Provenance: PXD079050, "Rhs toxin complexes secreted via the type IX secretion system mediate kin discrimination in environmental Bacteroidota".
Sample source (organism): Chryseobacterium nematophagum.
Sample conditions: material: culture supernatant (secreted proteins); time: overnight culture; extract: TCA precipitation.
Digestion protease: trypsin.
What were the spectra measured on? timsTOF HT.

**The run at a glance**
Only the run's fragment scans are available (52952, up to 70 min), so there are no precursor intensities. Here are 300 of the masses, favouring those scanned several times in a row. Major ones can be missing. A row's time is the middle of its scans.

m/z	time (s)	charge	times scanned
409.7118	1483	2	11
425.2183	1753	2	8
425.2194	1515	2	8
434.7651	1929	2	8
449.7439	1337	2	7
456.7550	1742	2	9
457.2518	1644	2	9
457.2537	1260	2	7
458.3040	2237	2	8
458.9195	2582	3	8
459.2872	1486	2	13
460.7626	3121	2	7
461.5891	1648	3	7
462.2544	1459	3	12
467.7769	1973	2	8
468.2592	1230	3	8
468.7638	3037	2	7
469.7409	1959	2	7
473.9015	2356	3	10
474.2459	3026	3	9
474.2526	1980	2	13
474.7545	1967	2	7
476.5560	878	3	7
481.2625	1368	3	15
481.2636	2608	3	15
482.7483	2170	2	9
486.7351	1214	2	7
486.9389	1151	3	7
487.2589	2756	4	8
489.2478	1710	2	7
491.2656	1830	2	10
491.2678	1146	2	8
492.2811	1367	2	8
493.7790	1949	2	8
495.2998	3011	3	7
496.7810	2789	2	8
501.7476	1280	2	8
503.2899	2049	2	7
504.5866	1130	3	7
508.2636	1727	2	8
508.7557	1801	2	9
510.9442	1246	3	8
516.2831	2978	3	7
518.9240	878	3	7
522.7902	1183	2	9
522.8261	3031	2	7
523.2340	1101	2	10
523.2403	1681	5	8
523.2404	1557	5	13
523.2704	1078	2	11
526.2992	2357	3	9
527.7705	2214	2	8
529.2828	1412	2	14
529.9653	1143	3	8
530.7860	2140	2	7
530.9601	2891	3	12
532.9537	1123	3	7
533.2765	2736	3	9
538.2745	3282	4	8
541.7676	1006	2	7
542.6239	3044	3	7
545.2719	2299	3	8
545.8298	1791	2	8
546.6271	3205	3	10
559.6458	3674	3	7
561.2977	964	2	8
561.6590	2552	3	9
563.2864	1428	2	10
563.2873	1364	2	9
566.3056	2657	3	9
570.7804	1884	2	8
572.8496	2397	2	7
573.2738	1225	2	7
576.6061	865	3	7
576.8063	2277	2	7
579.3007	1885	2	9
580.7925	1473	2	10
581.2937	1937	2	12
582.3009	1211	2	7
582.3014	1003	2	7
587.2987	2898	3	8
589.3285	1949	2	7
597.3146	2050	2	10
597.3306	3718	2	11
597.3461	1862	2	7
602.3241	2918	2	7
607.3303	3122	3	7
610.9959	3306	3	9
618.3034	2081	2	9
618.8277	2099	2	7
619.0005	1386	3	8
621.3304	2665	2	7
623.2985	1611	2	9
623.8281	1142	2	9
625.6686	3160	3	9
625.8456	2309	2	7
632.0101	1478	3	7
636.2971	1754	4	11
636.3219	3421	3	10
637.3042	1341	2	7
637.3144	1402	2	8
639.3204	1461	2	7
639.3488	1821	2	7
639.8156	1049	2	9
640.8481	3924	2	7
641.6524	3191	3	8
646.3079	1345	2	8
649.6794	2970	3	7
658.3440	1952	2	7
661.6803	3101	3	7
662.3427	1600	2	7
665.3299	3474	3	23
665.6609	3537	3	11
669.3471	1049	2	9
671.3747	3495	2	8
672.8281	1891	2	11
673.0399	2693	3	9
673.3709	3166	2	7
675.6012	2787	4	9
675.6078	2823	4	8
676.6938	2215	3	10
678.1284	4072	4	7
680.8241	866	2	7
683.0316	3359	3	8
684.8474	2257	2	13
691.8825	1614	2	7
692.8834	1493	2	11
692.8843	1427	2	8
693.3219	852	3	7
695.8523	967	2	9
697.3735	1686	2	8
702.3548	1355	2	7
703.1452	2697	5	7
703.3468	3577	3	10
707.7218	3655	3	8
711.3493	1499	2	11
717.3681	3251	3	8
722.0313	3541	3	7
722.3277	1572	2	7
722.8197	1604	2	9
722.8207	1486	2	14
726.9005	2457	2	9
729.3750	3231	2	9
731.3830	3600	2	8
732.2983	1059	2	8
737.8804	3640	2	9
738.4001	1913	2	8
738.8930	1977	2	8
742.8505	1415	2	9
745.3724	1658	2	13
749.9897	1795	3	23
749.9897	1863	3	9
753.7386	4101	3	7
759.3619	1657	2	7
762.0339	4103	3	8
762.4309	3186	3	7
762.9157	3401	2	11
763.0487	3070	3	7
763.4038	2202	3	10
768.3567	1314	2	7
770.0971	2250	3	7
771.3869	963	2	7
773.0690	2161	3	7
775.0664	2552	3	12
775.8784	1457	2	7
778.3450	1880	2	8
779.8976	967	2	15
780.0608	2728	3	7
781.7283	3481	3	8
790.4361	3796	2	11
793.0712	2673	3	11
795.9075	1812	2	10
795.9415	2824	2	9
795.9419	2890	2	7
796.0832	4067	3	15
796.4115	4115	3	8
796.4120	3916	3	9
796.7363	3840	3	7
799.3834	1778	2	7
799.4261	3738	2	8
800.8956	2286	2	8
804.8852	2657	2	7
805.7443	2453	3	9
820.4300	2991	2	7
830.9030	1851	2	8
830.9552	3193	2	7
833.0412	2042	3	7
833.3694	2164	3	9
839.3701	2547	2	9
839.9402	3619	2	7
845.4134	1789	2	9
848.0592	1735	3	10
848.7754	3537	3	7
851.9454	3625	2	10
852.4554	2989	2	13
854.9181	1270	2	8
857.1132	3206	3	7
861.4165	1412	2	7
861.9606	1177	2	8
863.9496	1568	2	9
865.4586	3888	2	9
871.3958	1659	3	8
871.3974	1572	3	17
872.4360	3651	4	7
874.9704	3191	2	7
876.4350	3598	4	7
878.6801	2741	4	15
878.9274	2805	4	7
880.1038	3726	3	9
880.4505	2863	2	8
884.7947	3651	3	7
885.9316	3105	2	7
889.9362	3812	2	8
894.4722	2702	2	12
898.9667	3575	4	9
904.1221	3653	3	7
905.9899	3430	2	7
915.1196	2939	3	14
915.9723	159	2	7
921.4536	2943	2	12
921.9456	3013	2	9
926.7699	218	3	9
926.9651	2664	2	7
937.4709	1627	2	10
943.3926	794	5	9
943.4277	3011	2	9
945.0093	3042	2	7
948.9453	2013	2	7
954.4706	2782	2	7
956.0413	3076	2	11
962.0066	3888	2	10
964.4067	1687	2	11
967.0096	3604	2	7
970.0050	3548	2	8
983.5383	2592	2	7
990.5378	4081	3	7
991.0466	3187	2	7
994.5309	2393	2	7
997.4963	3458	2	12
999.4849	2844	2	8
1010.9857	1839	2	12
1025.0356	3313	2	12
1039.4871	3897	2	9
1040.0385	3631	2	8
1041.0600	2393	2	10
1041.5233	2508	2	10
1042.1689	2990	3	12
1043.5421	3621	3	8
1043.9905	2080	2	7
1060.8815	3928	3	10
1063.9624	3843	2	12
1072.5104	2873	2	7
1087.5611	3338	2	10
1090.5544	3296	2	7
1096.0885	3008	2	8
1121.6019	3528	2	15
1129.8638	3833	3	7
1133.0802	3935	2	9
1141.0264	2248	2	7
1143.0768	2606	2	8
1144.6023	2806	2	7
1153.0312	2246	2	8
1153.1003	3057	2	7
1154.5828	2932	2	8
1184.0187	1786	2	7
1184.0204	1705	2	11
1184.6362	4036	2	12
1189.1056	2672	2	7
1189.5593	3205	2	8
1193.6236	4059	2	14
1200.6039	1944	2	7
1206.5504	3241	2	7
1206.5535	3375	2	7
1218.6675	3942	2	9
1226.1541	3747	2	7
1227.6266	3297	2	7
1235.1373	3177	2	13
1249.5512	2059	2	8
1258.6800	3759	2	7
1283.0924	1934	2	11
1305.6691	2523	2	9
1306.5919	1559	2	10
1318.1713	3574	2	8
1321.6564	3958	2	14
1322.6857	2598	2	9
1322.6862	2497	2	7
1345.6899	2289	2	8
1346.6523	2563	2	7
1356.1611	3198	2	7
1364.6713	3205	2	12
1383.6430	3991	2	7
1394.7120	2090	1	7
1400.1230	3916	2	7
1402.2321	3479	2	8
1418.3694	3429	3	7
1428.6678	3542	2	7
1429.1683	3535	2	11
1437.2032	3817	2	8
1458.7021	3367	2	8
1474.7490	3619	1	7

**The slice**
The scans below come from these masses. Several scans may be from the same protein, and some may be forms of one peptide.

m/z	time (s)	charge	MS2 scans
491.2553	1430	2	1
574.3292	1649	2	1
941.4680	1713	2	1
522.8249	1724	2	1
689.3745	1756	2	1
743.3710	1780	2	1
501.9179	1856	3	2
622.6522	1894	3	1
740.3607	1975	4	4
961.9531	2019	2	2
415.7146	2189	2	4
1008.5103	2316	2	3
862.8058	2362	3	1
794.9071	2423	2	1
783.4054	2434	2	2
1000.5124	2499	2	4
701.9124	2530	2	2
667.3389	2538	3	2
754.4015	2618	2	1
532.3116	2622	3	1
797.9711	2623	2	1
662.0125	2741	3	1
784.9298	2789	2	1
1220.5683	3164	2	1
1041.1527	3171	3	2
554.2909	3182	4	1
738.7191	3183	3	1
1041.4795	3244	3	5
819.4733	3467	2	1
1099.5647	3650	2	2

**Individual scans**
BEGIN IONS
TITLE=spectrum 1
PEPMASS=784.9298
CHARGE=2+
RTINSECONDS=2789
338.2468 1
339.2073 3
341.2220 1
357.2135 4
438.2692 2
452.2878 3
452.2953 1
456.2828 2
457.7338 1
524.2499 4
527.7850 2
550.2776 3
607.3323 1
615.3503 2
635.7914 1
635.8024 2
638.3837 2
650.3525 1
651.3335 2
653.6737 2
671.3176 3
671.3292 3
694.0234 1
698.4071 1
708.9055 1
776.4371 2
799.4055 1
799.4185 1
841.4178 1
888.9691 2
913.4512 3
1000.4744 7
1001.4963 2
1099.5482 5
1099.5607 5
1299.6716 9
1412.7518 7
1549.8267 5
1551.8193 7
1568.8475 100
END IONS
Hits: {"GVISLVSNKFSFDR": "very high"}
Protein: YceI family protein (D1632_13960, A0A3M7L7F7)
Marked peaks: [(1568.8475, "parent"), (1299.6716, "y(11)"), (1000.4744, "y(8)"), (1412.7518, "y(12)"), (1099.5482, "y(9)"), (524.2499, "y(4)"), (357.2135, "b(4)"), (913.4512, "y(7)"), (550.2776, "y(9) 2+"), (671.3176, "y(5)"), (452.2878, "b(5)-H2O"), (339.2073, "b(4)-H2O"), (638.3837, "b(7)-H2O"), (799.4055, "y(6)")]

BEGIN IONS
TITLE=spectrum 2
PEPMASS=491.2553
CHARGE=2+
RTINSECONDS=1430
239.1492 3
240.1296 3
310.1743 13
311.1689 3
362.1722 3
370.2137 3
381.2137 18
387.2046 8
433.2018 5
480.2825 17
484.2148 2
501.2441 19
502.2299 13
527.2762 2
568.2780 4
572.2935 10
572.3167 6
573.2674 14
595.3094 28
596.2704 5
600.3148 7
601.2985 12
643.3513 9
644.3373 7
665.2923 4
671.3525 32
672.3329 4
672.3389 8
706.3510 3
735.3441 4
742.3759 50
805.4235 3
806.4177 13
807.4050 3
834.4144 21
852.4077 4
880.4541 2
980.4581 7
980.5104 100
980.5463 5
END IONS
Hits: {"[Gln->pyro-Glu]-QKFDVAYK": "very high"}
Protein: YceI family protein (D1632_13960, A0A3M7L7F7)
Marked peaks: [(742.3759, "y(6)"), (595.3094, "y(5)"), (381.2137, "y(3)"), (480.2825, "y(4)"), (310.1743, "y(2)"), (502.2299, "b(4)"), (601.2985, "b(5)"), (387.2046, "b(3)"), (644.3373, "a(6)"), (672.3329, "b(6)"), (362.1722, "int. FDV"), (484.2148, "b(4)-H2O")]

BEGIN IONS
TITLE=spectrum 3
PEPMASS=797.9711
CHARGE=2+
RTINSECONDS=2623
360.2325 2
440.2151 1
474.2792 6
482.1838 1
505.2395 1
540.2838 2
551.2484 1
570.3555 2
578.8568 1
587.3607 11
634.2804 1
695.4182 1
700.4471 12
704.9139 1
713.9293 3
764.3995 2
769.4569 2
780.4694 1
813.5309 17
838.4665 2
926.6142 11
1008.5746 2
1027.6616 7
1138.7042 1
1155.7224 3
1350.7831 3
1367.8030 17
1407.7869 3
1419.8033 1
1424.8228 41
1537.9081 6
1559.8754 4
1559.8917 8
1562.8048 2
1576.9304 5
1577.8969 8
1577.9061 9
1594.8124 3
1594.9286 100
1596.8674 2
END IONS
Hits: {"GLGPDQTLLLLNGKR": "very high"}
Protein: TonB-dependent receptor (D1632_01495, A0A3M7LD57)
Marked peaks: [(1594.9286, "parent"), (1424.8228, "y(13)"), (1367.8030, "y(12)"), (813.5309, "y(7)"), (700.4471, "y(6)"), (587.3607, "y(5)"), (926.6142, "y(8)"), (1027.6616, "y(9)"), (474.2792, "y(4)"), (1537.9081, "y(14)"), (1407.7869, "y(13)-NH3"), (1155.7224, "y(10)"), (1350.7831, "y(12)-NH3"), (769.4569, "y(14) 2+"), (360.2325, "y(3)"), (764.3995, "b(8)-H2O"), (1008.5746, "b(10)"), (1138.7042, "y(10)-NH3"), (551.2484, "b(6)-NH3"), (440.2151, "b(5)")]

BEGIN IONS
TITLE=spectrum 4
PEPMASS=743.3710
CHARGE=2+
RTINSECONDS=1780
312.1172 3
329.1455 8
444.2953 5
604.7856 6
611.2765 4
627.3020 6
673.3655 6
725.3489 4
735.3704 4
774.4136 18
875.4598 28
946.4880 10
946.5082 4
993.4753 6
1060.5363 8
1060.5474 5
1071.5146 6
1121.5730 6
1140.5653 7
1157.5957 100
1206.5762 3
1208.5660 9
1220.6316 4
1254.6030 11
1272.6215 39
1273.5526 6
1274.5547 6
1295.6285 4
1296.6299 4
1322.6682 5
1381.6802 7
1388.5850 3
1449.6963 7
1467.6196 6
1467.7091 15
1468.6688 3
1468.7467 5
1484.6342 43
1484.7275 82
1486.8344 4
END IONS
Hits: {"NVDPNATTNDLGVR": "very high"}
Protein: Uncharacterized protein (D1632_04535, A0A3M7LG06)
Marked peaks: [(1157.5957, "y(11)"), (1272.6215, "y(12)"), (875.4598, "y(8)"), (774.4136, "y(7)"), (1254.6030, "y(12)-H2O"), (946.4880, "y(9)"), (329.1455, "b(3)"), (1060.5363, "y(10)"), (1140.5653, "y(11)-NH3"), (673.3655, "y(6)"), (444.2953, "y(4)"), (611.2765, "b(6)"), (312.1172, "b(3)-NH3")]

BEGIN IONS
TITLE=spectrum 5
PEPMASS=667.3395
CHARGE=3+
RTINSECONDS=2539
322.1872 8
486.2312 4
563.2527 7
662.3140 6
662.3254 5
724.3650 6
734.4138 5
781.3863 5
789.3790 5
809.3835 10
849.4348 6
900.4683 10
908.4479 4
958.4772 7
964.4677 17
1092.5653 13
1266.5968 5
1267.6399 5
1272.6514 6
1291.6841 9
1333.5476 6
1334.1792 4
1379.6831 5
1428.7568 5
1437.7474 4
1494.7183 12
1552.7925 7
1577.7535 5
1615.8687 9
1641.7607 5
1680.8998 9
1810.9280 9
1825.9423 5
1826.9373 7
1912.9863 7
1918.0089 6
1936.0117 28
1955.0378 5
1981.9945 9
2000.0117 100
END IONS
Hits: {"STMKDVFVKDDIDM[Oxidation]LVK": "very high"}
Protein: YceI family protein (D1632_13960, A0A3M7L7F7)
Marked peaks: [(2000.0117, "parent"), (964.4677, "y(8)"), (1092.5653, "y(9)"), (1494.7183, "b(13)"), (900.4683, "y(8)-CH4SO"), (809.3835, "b(7)"), (1680.8998, "y(14)"), (1912.9863, "y(16)"), (1552.7925, "y(13)"), (563.2527, "b(5)"), (849.4348, "y(7)"), (662.3140, "b(6)"), (1266.5968, "b(11)"), (1641.7607, "b(14)"), (1379.6831, "b(12)"), (734.4138, "y(6)"), (1577.7535, "b(14)-CH4SO"), (908.4479, "b(8)"), (1437.7474, "y(12)")]

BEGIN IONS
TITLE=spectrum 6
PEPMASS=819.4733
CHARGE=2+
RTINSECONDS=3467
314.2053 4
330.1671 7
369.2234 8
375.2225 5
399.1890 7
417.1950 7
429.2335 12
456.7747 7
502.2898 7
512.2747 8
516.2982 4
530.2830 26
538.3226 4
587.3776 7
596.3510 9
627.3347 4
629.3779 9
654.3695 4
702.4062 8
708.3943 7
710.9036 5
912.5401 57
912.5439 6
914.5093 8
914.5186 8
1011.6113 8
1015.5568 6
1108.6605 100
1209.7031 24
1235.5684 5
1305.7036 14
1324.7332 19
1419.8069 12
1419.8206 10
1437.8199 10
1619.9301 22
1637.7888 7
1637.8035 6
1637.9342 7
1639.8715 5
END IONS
Hits: {"TVIDTPVPIDVIDIK": "very high"}
Protein: TonB-dependent receptor (D1632_01495, A0A3M7LD57)
Marked peaks: [(1108.6605, "y(10)"), (912.5401, "y(8)"), (530.2830, "b(5)"), (1209.7031, "y(11)"), (1324.7332, "y(12)"), (1419.8069, "y(13)-H2O"), (429.2335, "b(4)"), (1437.8199, "y(13)"), (596.3510, "y(11)-H2O 2+"), (1011.6113, "y(9)"), (702.4062, "y(6)"), (512.2747, "b(5)-H2O"), (330.1671, "int. IDT"), (456.7747, "y(8) 2+"), (1637.9342, "parent"), (708.3943, "b(7)-H2O"), (502.2898, "a(5)"), (587.3776, "y(5)"), (710.9036, "y(13)-NH3 2+"), (375.2225, "y(3)"), (538.3226, "int. PIDVI"), (627.3347, "b(6)"), (314.2053, "b(3)")]

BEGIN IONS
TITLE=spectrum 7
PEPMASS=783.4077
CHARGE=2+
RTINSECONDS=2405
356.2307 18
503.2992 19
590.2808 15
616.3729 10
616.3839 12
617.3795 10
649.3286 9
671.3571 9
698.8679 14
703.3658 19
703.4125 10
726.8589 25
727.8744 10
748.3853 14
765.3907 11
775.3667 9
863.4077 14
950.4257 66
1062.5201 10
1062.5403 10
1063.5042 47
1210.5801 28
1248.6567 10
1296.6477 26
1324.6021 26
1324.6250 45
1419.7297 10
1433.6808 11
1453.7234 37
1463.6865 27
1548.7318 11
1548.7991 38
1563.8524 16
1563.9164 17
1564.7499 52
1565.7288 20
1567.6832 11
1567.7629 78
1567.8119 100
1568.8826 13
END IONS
Hits: {"LKNFISC[Carbamidomethyl]IENEAK": "very high"}
Protein: Uncharacterized protein (D1632_04535, A0A3M7LG06)
Marked peaks: [(950.4257, "y(8)"), (1063.5042, "y(9)"), (1324.6250, "y(11)"), (1210.5801, "y(10)"), (726.8589, "y(12) 2+"), (503.2992, "b(4)"), (703.3658, "y(6)"), (356.2307, "b(3)"), (590.2808, "y(5)"), (616.3839, "b(5)"), (703.4125, "b(6)")]

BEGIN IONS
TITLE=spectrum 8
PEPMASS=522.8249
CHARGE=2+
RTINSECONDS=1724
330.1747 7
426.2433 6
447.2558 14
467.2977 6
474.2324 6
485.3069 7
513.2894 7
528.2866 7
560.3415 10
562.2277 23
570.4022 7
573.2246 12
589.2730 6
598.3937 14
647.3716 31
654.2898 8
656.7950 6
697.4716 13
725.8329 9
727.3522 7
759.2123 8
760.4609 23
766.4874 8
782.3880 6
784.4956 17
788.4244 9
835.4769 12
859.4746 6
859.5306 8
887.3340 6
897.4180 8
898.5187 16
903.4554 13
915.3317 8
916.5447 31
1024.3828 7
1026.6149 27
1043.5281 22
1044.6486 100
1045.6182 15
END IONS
Hits: {"KGVISLVSNK": "very high"}
Protein: YceI family protein (D1632_13960, A0A3M7L7F7)
Marked peaks: [(1044.6486, "parent"), (647.3716, "y(6)"), (916.5447, "y(9)"), (760.4609, "y(7)"), (784.4956, "b(8)"), (898.5187, "b(9)"), (447.2558, "y(4)"), (598.3937, "b(6)"), (697.4716, "b(7)"), (560.3415, "y(5)"), (766.4874, "b(8)-H2O"), (859.5306, "y(8)"), (570.4022, "a(6)"), (485.3069, "b(5)"), (330.1747, "y(3)-H2O"), (467.2977, "b(5)-H2O")]

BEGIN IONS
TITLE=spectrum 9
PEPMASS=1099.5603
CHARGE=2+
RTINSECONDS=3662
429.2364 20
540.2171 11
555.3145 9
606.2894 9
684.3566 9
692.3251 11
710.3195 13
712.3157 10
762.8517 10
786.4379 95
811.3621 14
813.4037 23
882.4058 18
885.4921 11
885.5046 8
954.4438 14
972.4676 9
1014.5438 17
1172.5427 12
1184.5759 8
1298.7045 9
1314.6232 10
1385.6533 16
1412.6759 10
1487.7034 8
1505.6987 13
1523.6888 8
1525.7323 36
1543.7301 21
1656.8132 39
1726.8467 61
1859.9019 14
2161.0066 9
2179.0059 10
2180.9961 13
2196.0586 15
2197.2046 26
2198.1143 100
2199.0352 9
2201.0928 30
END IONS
Hits: {"SQNIYFFGNIEVPLSDNLK": "high"}
Protein: TonB-dependent receptor (D1632_01495, A0A3M7LD57)
Marked peaks: [(2198.1143, "parent"), (786.4379, "y(7)"), (1014.5438, "y(9)"), (1412.6759, "b(12)"), (606.2894, "b(5)"), (1298.7045, "y(12)"), (555.3145, "y(10)-H2O 2+"), (1184.5759, "b(10)"), (885.5046, "y(8)")]

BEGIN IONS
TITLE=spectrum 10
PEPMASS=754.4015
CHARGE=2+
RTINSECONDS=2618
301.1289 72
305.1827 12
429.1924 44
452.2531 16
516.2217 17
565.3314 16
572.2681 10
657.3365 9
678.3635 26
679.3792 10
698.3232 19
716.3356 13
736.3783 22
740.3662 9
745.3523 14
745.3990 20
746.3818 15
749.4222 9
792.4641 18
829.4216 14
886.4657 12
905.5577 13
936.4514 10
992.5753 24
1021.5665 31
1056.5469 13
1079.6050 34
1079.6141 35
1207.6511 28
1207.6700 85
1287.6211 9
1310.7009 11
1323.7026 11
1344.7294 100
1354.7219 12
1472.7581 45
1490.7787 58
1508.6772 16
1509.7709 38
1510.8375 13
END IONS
Hits: {"YHQSSLINLFGTK": "very high"}
Protein: TonB-dependent receptor (D1632_01495, A0A3M7LD57)
Marked peaks: [(1344.7294, "y(12)"), (1207.6700, "y(11)"), (301.1289, "b(2)"), (429.1924, "b(3)"), (1079.6050, "y(10)"), (992.5753, "y(9)"), (745.3990, "parent-H2O 2+"), (698.3232, "b(6)-H2O"), (792.4641, "y(7)"), (516.2217, "b(4)"), (452.2531, "y(4)"), (565.3314, "y(5)"), (829.4216, "b(7)"), (716.3356, "b(6)"), (1056.5469, "b(9)"), (905.5577, "y(8)"), (305.1827, "y(3)"), (679.3792, "y(6)")]

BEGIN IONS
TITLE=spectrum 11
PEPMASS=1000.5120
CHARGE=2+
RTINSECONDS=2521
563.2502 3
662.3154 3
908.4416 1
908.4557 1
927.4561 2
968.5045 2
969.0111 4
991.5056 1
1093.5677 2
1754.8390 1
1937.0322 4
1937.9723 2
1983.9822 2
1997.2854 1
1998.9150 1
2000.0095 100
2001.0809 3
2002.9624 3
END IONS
Same neutral mass as scan 5, in a different charge state and at about the same time. Shared peaks include that scan's b(5), b(6) and b(8).
Hits: {"STMKDVFVKDDIDM[Oxidation]LVK": "high"}
Protein: YceI family protein (D1632_13960, A0A3M7L7F7)
Marked peaks: [(2000.0095, "parent"), (563.2502, "b(5)"), (662.3154, "b(6)"), (927.4561, "b(16) 2+"), (968.5045, "parent-CH4SO 2+"), (991.5056, "parent-H2O 2+"), (1754.8390, "b(15)"), (908.4557, "b(8)")]

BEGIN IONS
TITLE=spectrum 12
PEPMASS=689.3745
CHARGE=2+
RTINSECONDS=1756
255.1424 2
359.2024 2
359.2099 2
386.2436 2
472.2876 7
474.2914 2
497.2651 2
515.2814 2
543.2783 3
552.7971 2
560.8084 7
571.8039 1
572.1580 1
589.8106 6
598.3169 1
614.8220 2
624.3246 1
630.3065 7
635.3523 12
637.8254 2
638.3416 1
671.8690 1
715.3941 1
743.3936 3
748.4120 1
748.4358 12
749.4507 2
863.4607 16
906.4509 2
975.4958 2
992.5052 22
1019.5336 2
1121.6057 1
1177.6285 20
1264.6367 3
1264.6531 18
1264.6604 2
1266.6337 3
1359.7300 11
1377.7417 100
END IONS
Hits: {"LSGKEDIYLSPR": "very high"}
Protein: TonB-dependent receptor (D1632_01495, A0A3M7LD57)
Marked peaks: [(1377.7417, "parent"), (992.5052, "y(8)"), (1177.6285, "y(10)"), (1264.6531, "y(11)"), (863.4607, "y(7)"), (635.3523, "y(5)"), (748.4358, "y(6)"), (560.8084, "y(9) 2+"), (630.3065, "b(6)"), (472.2876, "y(4)"), (743.3936, "b(7)"), (515.2814, "b(5)"), (906.4509, "b(8)"), (386.2436, "b(4)"), (497.2651, "b(5)-H2O"), (1019.5336, "b(9)"), (359.2024, "y(3)"), (255.1424, "y(2)-NH3"), (624.3246, "y(11)-NH3 2+"), (715.3941, "a(7)")]

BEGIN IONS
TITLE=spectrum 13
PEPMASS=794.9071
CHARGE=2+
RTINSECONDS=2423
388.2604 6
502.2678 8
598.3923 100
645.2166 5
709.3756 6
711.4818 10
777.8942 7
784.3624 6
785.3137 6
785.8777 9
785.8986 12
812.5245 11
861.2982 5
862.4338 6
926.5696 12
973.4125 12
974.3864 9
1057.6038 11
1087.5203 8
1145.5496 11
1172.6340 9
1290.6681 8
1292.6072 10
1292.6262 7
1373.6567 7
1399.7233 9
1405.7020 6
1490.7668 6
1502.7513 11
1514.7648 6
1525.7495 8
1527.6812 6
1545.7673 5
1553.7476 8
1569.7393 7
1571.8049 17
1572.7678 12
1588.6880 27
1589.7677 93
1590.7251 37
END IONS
Hits: {"GNTGSDMNTIPIGAIK": "very high"}
Protein: TonB-dependent receptor (D1632_01495, A0A3M7LD57)
Marked peaks: [(598.3923, "y(6)"), (926.5696, "y(9)"), (973.4125, "b(10)-H2O"), (785.8986, "parent-H2O 2+"), (812.5245, "y(8)"), (1057.6038, "y(10)"), (711.4818, "y(7)"), (1399.7233, "y(14)-H2O"), (974.3864, "b(10)-NH3"), (1172.6340, "y(11)"), (1514.7648, "y(15)-NH3"), (709.3756, "y(14) 2+"), (388.2604, "y(4)"), (861.2982, "b(9)-NH3")]

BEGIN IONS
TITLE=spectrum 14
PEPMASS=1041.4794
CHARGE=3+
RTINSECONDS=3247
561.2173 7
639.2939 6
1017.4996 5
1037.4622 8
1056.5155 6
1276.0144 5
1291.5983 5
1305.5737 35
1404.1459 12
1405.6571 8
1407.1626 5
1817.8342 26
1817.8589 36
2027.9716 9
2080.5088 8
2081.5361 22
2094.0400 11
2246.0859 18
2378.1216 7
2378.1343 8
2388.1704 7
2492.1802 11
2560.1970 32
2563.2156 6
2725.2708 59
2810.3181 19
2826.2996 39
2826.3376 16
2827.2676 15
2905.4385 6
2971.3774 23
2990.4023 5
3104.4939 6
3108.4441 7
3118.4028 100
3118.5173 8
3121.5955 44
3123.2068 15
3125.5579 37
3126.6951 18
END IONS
Hits: no reliable match

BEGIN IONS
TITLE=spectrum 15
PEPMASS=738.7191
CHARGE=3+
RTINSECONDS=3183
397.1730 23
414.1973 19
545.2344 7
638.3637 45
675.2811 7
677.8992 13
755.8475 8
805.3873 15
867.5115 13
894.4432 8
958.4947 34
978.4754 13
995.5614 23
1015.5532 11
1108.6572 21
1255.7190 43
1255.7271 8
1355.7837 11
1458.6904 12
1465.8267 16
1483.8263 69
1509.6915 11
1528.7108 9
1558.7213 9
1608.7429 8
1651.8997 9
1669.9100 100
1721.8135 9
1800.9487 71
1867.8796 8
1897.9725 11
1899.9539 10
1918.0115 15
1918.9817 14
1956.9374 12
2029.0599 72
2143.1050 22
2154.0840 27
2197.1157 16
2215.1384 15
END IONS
Hits: {"ANLDMWEVFIQTKPGLSHK": "very high"}
Protein: 1,2-phenylacetyl-CoA epoxidase subunit B (D1631_00805, A0A3M7TC76)
Marked peaks: [(1669.9100, "y(14)"), (2029.0599, "y(17)"), (1800.9487, "y(15)"), (1483.8263, "y(13)"), (638.3637, "y(6)"), (1255.7190, "y(11)"), (958.4947, "y(16) 2+"), (995.5614, "y(9)"), (397.1730, "b(4)-NH3"), (2143.1050, "y(18)"), (1108.6572, "y(10)"), (414.1973, "b(4)"), (1465.8267, "y(13)-H2O"), (677.8992, "y(12) 2+"), (867.5115, "y(8)"), (1897.9725, "y(16)-H2O"), (1651.8997, "y(14)-H2O"), (545.2344, "b(5)")]

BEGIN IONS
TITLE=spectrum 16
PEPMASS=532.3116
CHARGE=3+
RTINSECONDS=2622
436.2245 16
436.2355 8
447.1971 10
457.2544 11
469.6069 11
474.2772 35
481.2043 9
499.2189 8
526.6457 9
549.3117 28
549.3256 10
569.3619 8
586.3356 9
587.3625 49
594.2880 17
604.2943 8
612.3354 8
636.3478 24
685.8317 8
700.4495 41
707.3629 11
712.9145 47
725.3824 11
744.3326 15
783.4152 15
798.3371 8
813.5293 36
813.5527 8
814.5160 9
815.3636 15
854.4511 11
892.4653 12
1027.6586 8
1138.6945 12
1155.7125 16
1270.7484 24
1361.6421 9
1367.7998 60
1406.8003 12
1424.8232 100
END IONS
Same neutral mass as scan 3, at another charge and at about the same time. The peaks in common include that scan's y(4), y(5), y(6), y(7), y(9), y(10), y(12) and y(13).
Hits: {"GLGPDQTLLLLNGKR": "very high"}
Protein: TonB-dependent receptor (D1632_01495, A0A3M7LD57)
Marked peaks: [(1424.8232, "y(13)"), (1367.7998, "y(12)"), (587.3625, "y(5)"), (712.9145, "y(13) 2+"), (700.4495, "y(6)"), (813.5293, "y(7)"), (474.2772, "y(4)"), (1270.7484, "y(11)"), (1155.7125, "y(10)"), (1138.6945, "y(10)-NH3"), (1406.8003, "y(13)-H2O"), (457.2544, "y(4)-NH3"), (1027.6586, "y(9)"), (569.3619, "y(10)-H2O 2+")]
Another precursor seems to contribute: NLYHSEAFSINFR, 3+, precursor 533.26. Ions: y(4) 549.3117, y(5) 636.3478, b(6) 744.3326, y(6) 783.4152, b(7) 815.3636, y(7) 854.4511

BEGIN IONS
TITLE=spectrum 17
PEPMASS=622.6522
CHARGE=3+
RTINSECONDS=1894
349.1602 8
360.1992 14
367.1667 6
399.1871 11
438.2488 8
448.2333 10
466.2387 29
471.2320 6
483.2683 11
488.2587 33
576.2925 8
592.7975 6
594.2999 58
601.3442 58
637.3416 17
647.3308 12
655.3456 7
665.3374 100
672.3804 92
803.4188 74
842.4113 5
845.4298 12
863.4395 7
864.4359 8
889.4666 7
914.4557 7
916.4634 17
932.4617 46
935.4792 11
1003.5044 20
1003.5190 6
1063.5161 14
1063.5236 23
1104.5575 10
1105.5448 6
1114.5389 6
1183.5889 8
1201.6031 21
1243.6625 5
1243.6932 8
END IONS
Hits: {"HAGTVQAPTAEMALQNAR": "very high"}
Protein: 1,2-phenylacetyl-CoA epoxidase subunit B (D1631_00805, A0A3M7TC76)
Marked peaks: [(665.3374, "b(7)"), (672.3804, "y(6)"), (803.4188, "y(7)"), (601.3442, "y(5)"), (594.2999, "b(6)"), (932.4617, "y(8)"), (488.2587, "y(4)"), (466.2387, "b(5)"), (1201.6031, "y(11)"), (1003.5044, "y(9)"), (637.3416, "a(7)"), (916.4634, "b(10)-H2O"), (360.1992, "y(3)"), (1063.5161, "b(11)"), (647.3308, "b(7)-H2O"), (845.4298, "b(9)-H2O"), (399.1871, "int. PTAE"), (1104.5575, "y(10)"), (448.2333, "b(5)-H2O"), (349.1602, "b(4)-H2O"), (438.2488, "a(5)"), (1183.5889, "y(11)-H2O"), (576.2925, "b(6)-H2O"), (914.4557, "y(8)-H2O"), (863.4395, "b(9)"), (655.3456, "y(6)-NH3"), (471.2320, "y(4)-NH3"), (592.7975, "y(11)-NH3 2+")]

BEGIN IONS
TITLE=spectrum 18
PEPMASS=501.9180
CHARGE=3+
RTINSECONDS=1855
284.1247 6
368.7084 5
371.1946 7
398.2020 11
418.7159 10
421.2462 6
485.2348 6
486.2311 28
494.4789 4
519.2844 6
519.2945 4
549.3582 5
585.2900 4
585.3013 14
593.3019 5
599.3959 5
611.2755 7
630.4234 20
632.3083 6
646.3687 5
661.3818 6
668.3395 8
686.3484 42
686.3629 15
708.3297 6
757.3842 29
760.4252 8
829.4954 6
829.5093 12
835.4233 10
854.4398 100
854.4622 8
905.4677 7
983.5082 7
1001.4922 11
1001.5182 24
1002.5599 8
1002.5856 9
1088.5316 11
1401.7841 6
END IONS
Hits: {"TNSISFPATVSHDK": "very high"}
Protein: YceI family protein (D1632_13960, A0A3M7L7F7)
Marked peaks: [(854.4398, "y(8)"), (686.3484, "y(6)"), (757.3842, "y(7)"), (486.2311, "y(4)"), (585.3013, "y(5)"), (1001.4922, "y(9)"), (398.2020, "b(4)-H2O"), (1088.5316, "y(10)"), (418.7159, "y(8)-H2O 2+"), (668.3395, "y(6)-H2O"), (983.5082, "y(9)-H2O"), (485.2348, "b(5)-H2O"), (632.3083, "b(6)-H2O"), (593.3019, "int. PATVSH")]

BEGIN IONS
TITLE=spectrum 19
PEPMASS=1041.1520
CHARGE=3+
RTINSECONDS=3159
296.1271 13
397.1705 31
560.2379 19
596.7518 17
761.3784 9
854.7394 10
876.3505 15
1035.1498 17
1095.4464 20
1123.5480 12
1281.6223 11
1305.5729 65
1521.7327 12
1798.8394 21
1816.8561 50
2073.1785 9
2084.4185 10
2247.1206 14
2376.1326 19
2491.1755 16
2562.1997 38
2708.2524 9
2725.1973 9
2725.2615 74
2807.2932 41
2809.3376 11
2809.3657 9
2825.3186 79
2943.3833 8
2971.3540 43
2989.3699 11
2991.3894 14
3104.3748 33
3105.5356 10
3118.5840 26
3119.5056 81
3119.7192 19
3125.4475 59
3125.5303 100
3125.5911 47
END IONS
Hits: {"C[Carbamidomethyl]FDSNDKEVPIPPNYKDLIMNAYTYN": "high"}
Protein: Uncharacterized protein (D1632_05550, A0A3M7LFU7)
Marked peaks: [(2725.2615, "b(23)"), (1305.5729, "b(11)"), (1816.8561, "y(15)"), (2971.3540, "b(25)-H2O"), (2562.1997, "b(22)"), (397.1705, "y(3)"), (1798.8394, "y(15)-H2O"), (1095.4464, "b(9)"), (560.2379, "y(4)"), (1035.1498, "parent-H2O 3+"), (596.7518, "b(10) 2+"), (2491.1755, "b(21)"), (876.3505, "y(7)"), (296.1271, "y(2)"), (1123.5480, "b(19) 2+"), (2809.3376, "b(24)-NH3"), (2989.3699, "b(25)"), (1281.6223, "b(22) 2+"), (2708.2524, "b(23)-NH3"), (2943.3833, "y(25)-H2O")]

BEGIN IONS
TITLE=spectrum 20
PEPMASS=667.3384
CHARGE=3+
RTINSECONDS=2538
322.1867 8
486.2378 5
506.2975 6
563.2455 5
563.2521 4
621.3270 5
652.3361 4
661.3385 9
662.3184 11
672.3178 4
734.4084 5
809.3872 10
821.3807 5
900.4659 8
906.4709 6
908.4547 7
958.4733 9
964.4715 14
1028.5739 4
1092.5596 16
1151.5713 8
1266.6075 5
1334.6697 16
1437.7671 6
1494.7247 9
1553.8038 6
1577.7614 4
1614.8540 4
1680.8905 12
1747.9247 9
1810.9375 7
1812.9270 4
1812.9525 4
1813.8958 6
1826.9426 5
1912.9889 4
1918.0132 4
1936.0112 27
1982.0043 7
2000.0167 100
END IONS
Same precursor as scan 5 and at about the same time. Recurring here: scan 5's b(11), b(13), y(6), y(8), y(9), y(12), y(14) and y(16).
Hits: {"STMKDVFVKDDIDM[Oxidation]LVK": "very high"}
Protein: YceI family protein (D1632_13960, A0A3M7L7F7)
Marked peaks: [(2000.0167, "parent"), (1092.5596, "y(9)"), (964.4715, "y(8)"), (1680.8905, "y(14)"), (662.3184, "b(6)"), (809.3872, "b(7)"), (1747.9247, "y(15)-CH4SO"), (1494.7247, "b(13)"), (661.3385, "parent-H2O 3+"), (900.4659, "y(8)-CH4SO"), (1151.5713, "b(10)"), (908.4547, "b(8)"), (1437.7671, "y(12)"), (506.2975, "y(4)"), (906.4709, "y(15) 2+"), (1266.6075, "b(11)"), (734.4084, "y(6)"), (621.3270, "y(5)"), (821.3807, "b(14) 2+"), (1912.9889, "y(16)"), (1577.7614, "b(14)-CH4SO"), (563.2521, "b(5)")]

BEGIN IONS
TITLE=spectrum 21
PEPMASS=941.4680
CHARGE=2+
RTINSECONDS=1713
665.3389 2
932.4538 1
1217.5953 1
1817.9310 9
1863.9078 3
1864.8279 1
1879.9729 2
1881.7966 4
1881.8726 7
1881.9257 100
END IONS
Hits: {"HAGTVQAPTAEM[Oxidation]ALQNAR": "low"}
Protein: 1,2-phenylacetyl-CoA epoxidase subunit B (D1631_00805, A0A3M7TC76), if the peptide is right
Marked peaks: [(1881.9257, "parent"), (665.3389, "b(7)"), (932.4538, "parent-H2O 2+"), (1217.5953, "y(11)")]

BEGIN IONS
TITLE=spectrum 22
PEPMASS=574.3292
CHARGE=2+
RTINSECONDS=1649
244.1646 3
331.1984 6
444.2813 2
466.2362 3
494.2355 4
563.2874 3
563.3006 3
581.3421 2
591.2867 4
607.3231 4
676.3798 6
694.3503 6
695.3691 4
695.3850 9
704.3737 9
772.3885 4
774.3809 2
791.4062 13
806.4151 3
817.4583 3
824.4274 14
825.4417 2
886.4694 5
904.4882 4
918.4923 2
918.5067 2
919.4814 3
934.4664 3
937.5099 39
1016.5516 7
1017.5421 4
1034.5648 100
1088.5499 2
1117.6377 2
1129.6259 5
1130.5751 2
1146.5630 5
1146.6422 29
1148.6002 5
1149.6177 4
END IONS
Hits: {"IPLENHLSPK": "very high"}
Protein: Uncharacterized protein (D1632_05550, A0A3M7LFU7)
Marked peaks: [(1034.5648, "y(9)"), (937.5099, "y(8)"), (824.4274, "y(7)"), (704.3737, "b(6)"), (695.3850, "y(6)"), (1016.5516, "y(9)-H2O"), (676.3798, "a(6)"), (331.1984, "y(3)"), (904.4882, "b(8)"), (591.2867, "int. PLENH"), (494.2355, "int. LENH"), (1017.5421, "y(9)-NH3"), (244.1646, "y(2)"), (817.4583, "b(7)"), (806.4151, "y(7)-H2O"), (444.2813, "y(4)"), (581.3421, "y(5)")]

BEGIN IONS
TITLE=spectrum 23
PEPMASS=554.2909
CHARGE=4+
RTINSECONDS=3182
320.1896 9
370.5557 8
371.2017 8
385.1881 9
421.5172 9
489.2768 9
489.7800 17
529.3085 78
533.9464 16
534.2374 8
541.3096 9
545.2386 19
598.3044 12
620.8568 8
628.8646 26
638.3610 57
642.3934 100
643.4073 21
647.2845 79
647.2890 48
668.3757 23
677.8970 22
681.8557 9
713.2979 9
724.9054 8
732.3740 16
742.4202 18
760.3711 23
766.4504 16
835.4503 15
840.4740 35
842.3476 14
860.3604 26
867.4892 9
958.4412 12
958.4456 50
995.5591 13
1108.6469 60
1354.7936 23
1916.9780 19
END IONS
Same neutral mass as scan 15, in a different charge state and at about the same time. Shared peaks include that scan's b(5), y(6), y(9), y(10) and y(12) 2+.
Hits: {"ANLDMWEVFIQTKPGLSHK": "very high"}
Protein: 1,2-phenylacetyl-CoA epoxidase subunit B (D1631_00805, A0A3M7TC76)
Marked peaks: [(1108.6469, "y(10)"), (638.3610, "y(6)"), (860.3604, "b(7)"), (1354.7936, "y(12)"), (677.8970, "y(12) 2+"), (545.2386, "b(5)"), (742.4202, "y(13) 2+"), (489.7800, "y(9)-NH3 2+"), (766.4504, "y(7)"), (835.4503, "y(14) 2+"), (842.3476, "b(7)-H2O"), (995.5591, "y(9)"), (489.2768, "y(9)-H2O 2+"), (867.4892, "y(8)"), (713.2979, "b(6)-H2O"), (541.3096, "y(5)"), (371.2017, "y(3)")]

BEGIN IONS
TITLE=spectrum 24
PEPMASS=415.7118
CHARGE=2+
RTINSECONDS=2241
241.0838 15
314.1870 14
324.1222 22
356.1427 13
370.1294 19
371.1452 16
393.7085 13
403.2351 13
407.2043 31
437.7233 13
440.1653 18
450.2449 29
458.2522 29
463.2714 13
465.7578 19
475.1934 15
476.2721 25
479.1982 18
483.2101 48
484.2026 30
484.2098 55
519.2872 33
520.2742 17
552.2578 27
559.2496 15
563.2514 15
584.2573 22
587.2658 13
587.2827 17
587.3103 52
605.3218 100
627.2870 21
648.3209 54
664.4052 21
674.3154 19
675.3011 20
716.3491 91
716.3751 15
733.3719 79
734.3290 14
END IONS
Hits: no reliable match

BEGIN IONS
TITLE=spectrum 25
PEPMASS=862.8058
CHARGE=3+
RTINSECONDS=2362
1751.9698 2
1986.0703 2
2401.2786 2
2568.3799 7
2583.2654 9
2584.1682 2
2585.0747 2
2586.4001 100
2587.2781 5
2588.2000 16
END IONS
Hits: {"GKTNSISFPATVSHDKGVISLVSNK": "low"}
Protein: YceI family protein (D1632_13960, A0A3M7L7F7), if the peptide is right
Marked peaks: [(2586.4001, "parent"), (1986.0703, "y(19)"), (2401.2786, "y(23)"), (1751.9698, "y(17)")]

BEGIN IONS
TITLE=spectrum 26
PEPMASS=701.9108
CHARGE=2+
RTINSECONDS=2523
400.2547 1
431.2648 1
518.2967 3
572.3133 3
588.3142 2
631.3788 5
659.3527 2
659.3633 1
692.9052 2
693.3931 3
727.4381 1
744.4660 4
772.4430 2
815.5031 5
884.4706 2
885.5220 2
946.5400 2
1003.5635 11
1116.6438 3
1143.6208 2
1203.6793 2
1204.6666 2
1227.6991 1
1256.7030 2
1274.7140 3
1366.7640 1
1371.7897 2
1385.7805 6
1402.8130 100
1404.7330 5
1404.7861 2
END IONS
Hits: {"KASLGMAILSNGLK": "very high"}
Protein: Uncharacterized protein (D1632_05550, A0A3M7LFU7)
Marked peaks: [(1402.8130, "parent"), (1003.5635, "y(10)"), (815.5031, "y(8)"), (631.3788, "y(6)"), (744.4660, "y(7)"), (693.3931, "parent-NH3 2+"), (1274.7140, "y(13)"), (572.3133, "b(12) 2+"), (1116.6438, "y(11)"), (518.2967, "y(5)"), (1143.6208, "b(12)"), (1203.6793, "y(12)"), (885.5220, "b(9)"), (588.3142, "b(6)"), (692.9052, "parent-H2O 2+"), (1256.7030, "b(13)"), (946.5400, "y(9)"), (772.4430, "b(8)"), (659.3527, "b(7)"), (431.2648, "y(4)"), (727.4381, "y(7)-NH3"), (400.2547, "b(4)")]

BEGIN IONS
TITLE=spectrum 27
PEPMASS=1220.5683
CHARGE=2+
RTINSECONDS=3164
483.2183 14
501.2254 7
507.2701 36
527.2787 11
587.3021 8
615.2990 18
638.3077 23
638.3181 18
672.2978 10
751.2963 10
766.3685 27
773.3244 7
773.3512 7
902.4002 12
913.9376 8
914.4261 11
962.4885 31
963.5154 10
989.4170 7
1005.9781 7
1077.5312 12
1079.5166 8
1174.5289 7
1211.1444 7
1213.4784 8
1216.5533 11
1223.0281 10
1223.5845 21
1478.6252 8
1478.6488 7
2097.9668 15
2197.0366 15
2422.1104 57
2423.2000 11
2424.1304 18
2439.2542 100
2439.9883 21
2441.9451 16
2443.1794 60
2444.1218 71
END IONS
Hits: {"DQVSAGNTESGGIFDPVQMGFAGR": "very high"}
Protein: TonB-dependent receptor (D1632_01495, A0A3M7LD57)
Marked peaks: [(507.2701, "y(5)"), (962.4885, "y(9)"), (766.3685, "y(7)"), (638.3077, "y(6)"), (2197.0366, "y(22)"), (2097.9668, "y(21)"), (483.2183, "b(5)-H2O"), (1077.5312, "y(10)"), (902.4002, "b(9)"), (1216.5533, "b(13)"), (672.2978, "b(7)"), (501.2254, "b(5)"), (773.3512, "b(8)"), (1478.6488, "b(15)"), (1005.9781, "y(20) 2+"), (989.4170, "b(10)")]

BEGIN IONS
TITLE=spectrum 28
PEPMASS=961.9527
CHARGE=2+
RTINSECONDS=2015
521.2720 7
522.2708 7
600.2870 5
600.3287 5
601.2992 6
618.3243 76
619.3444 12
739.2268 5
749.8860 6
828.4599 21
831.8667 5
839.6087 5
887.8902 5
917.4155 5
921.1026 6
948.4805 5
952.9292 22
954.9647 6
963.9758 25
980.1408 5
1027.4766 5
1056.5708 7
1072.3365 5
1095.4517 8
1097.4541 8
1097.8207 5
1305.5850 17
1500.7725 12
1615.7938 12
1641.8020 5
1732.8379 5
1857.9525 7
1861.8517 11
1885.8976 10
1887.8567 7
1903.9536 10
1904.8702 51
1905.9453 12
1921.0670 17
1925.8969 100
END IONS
Hits: {"C[Carbamidomethyl]FDSNDKEVPIPPNYK": "high"}
Protein: Uncharacterized protein (D1632_05550, A0A3M7LFU7)
Marked peaks: [(618.3243, "y(5)"), (828.4599, "y(7)"), (1305.5850, "b(11)"), (1615.7938, "y(14)"), (1500.7725, "y(13)"), (1056.5708, "y(9)"), (521.2720, "y(4)"), (601.2992, "y(5)-NH3")]

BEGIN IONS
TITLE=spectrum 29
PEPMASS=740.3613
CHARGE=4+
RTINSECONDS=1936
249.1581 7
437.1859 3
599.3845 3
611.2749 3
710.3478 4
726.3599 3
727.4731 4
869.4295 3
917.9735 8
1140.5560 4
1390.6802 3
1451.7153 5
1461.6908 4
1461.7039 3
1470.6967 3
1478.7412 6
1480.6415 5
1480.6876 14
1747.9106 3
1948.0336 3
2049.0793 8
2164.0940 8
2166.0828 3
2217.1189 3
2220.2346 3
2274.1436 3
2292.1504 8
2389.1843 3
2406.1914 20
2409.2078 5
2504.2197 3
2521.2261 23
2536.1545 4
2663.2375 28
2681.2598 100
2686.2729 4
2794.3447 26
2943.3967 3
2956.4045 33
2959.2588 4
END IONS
Hits: none found
Some peaks fit a peptide that may have been co-isolated: YIC[Carbamidomethyl]DNQDTISSKLKEC[Carbamidomethyl]C[Carbamidomethyl]DKPLLEK, 4+, precursor 740.11. Ions: b(3) 437.1859, y(6) 727.4731, y(14) 1747.9106, y(16) 1948.0336, y(17) 2049.0793, y(18) 2164.0940, y(19) 2292.1504, y(20) 2406.1914, y(21) 2521.2261, y(22) 2681.2598, y(23) 2794.3447

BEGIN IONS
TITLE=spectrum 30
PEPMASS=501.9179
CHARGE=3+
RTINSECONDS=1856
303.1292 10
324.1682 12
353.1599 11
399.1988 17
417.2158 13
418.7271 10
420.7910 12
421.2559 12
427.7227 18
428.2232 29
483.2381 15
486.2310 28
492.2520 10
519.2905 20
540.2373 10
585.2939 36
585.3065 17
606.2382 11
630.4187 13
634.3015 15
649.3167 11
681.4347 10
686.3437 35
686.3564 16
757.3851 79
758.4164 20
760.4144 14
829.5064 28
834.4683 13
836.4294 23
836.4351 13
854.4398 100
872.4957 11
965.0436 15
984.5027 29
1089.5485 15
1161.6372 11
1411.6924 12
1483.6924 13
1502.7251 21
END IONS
Same precursor as scan 18 and at about the same time. Shared peaks include that scan's y(4), y(5), y(6), y(7) and y(8).
Hits: {"TNSISFPATVSHDK": "very high"}
Protein: YceI family protein (D1632_13960, A0A3M7L7F7)
Marked peaks: [(854.4398, "y(8)"), (757.3851, "y(7)"), (585.2939, "y(5)"), (686.3437, "y(6)"), (486.2310, "y(4)"), (836.4294, "y(8)-H2O"), (427.7227, "y(8) 2+"), (399.1988, "y(3)"), (417.2158, "int. FPAT"), (324.1682, "int. VSH"), (303.1292, "b(3)"), (492.2520, "y(9)-H2O 2+")]

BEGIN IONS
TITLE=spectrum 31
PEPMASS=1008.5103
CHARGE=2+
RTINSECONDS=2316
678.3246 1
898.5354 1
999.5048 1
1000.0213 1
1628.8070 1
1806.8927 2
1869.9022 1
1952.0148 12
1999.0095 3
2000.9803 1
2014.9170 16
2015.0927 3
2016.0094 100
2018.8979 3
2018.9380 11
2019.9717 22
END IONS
Hits: {"STM[Oxidation]KDVFVKDDIDM[Oxidation]LVK": "low"}
Protein: YceI family protein (D1632_13960, A0A3M7L7F7), if the peptide is right
Marked peaks: [(2016.0094, "parent"), (1869.9022, "b(16)"), (678.3246, "b(6)"), (999.5048, "parent-H2O 2+")]

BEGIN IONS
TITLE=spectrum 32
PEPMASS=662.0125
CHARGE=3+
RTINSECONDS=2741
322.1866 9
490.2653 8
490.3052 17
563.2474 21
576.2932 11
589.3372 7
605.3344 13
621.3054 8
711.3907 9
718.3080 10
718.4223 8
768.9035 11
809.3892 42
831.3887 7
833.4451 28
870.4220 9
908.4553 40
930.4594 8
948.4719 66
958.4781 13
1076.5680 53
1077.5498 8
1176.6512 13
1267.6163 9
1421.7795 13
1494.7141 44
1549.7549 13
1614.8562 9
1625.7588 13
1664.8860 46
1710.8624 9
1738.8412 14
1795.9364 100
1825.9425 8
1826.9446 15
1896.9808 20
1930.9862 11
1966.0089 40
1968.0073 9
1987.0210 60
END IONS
Against scan 20, the neutral mass is about 15.98 Da lighter. The peaks in common include scan 20's b(5), b(7), b(8) and b(13). Shifted by that mass: scan 20's y(5) to 605.3344, y(6) to 718.4223, y(8) to 948.4719, y(9) to 1076.5680, y(12) to 1421.7795.
Hits: {"STMKDVFVKDDIDMLVK": "very high"}
Protein: YceI family protein (D1632_13960, A0A3M7L7F7)
Marked peaks: [(1795.9364, "y(15)"), (948.4719, "y(8)"), (1076.5680, "y(9)"), (1664.8860, "y(14)"), (1494.7141, "b(13)"), (809.3892, "b(7)"), (908.4553, "b(8)"), (833.4451, "y(7)"), (563.2474, "b(5)"), (1896.9808, "y(16)"), (490.3052, "y(4)"), (1738.8412, "b(15)"), (605.3344, "y(5)"), (1421.7795, "y(12)"), (1625.7588, "b(14)"), (576.2932, "b(10) 2+"), (768.9035, "y(13) 2+"), (711.3907, "y(12) 2+"), (718.4223, "y(6)"), (930.4594, "y(8)-H2O"), (490.2653, "int. KDVF")]

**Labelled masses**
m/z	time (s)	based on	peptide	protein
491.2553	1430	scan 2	[Gln->pyro-Glu]-QKFDVAYK	YceI family protein (A0A3M7L7F7)
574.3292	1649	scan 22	IPLENHLSPK	Uncharacterized protein (A0A3M7LFU7)
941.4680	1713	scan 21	HAGTVQAPTAEM[Oxidation]ALQNAR (uncertain)	1,2-phenylacetyl-CoA epoxidase subunit B (A0A3M7TC76), if the peptide is right
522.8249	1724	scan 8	KGVISLVSNK	YceI family protein (A0A3M7L7F7)
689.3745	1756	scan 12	LSGKEDIYLSPR	TonB-dependent receptor (A0A3M7LD57)
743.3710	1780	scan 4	NVDPNATTNDLGVR	Uncharacterized protein (A0A3M7LG06)
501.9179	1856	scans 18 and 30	TNSISFPATVSHDK	YceI family protein (A0A3M7L7F7)
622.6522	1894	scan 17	HAGTVQAPTAEMALQNAR	1,2-phenylacetyl-CoA epoxidase subunit B (A0A3M7TC76)
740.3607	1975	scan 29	unknown	-
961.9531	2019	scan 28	C[Carbamidomethyl]FDSNDKEVPIPPNYK	Uncharacterized protein (A0A3M7LFU7)
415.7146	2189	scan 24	unknown	-
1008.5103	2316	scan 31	STM[Oxidation]KDVFVKDDIDM[Oxidation]LVK (uncertain)	YceI family protein (A0A3M7L7F7), if the peptide is right
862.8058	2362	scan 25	GKTNSISFPATVSHDKGVISLVSNK (uncertain)	YceI family protein (A0A3M7L7F7), if the peptide is right
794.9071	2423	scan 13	GNTGSDMNTIPIGAIK	TonB-dependent receptor (A0A3M7LD57)
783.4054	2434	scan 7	LKNFISC[Carbamidomethyl]IENEAK	Uncharacterized protein (A0A3M7LG06)
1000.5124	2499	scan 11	STMKDVFVKDDIDM[Oxidation]LVK	YceI family protein (A0A3M7L7F7)
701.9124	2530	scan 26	KASLGMAILSNGLK	Uncharacterized protein (A0A3M7LFU7)
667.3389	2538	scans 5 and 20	STMKDVFVKDDIDM[Oxidation]LVK	YceI family protein (A0A3M7L7F7)
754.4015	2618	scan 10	YHQSSLINLFGTK	TonB-dependent receptor (A0A3M7LD57)
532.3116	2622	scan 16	GLGPDQTLLLLNGKR	TonB-dependent receptor (A0A3M7LD57)
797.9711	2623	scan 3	GLGPDQTLLLLNGKR	TonB-dependent receptor (A0A3M7LD57)
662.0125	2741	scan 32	STMKDVFVKDDIDMLVK	YceI family protein (A0A3M7L7F7)
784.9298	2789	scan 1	GVISLVSNKFSFDR	YceI family protein (A0A3M7L7F7)
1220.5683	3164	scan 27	DQVSAGNTESGGIFDPVQMGFAGR	TonB-dependent receptor (A0A3M7LD57)
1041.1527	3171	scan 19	C[Carbamidomethyl]FDSNDKEVPIPPNYKDLIMNAYTYN	Uncharacterized protein (A0A3M7LFU7)
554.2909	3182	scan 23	ANLDMWEVFIQTKPGLSHK	1,2-phenylacetyl-CoA epoxidase subunit B (A0A3M7TC76)
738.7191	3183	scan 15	ANLDMWEVFIQTKPGLSHK	1,2-phenylacetyl-CoA epoxidase subunit B (A0A3M7TC76)
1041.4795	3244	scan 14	unknown	-
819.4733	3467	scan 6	TVIDTPVPIDVIDIK	TonB-dependent receptor (A0A3M7LD57)
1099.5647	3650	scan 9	SQNIYFFGNIEVPLSDNLK	TonB-dependent receptor (A0A3M7LD57)

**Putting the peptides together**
- Scans 1, 2, 5, 8, 11, 18, 20, 30 and 32: 5 peptides of YceI family protein (D1632_13960, A0A3M7L7F7). These scans cover residues 132-184 of its 188 residues. Scans 25 and 31 may belong here too.
- Scans 3, 6, 9, 10, 12, 13, 16 and 27: 7 peptides of TonB-dependent receptor (D1632_01495, A0A3M7LD57). These scans cover residues 46-60, 103-130, 133-148, 261-279, 679-690 and 778-801 of its 811 residues.
- Scans 4 and 7: 2 peptides of Uncharacterized protein (D1632_04535, A0A3M7LG06). These scans cover residues 60-86 of its 176 residues.
- Scans 15, 17 and 23: 2 peptides of 1,2-phenylacetyl-CoA epoxidase subunit B (D1631_00805, A0A3M7TC76). These scans cover residues 2-38 of its 93 residues. Scan 21 may belong here too.
- Scans 19, 22, 26 and 28: 4 peptides of Uncharacterized protein (D1632_05550, A0A3M7LFU7). These scans cover residues 31-54 and 79-104 of its 104 residues.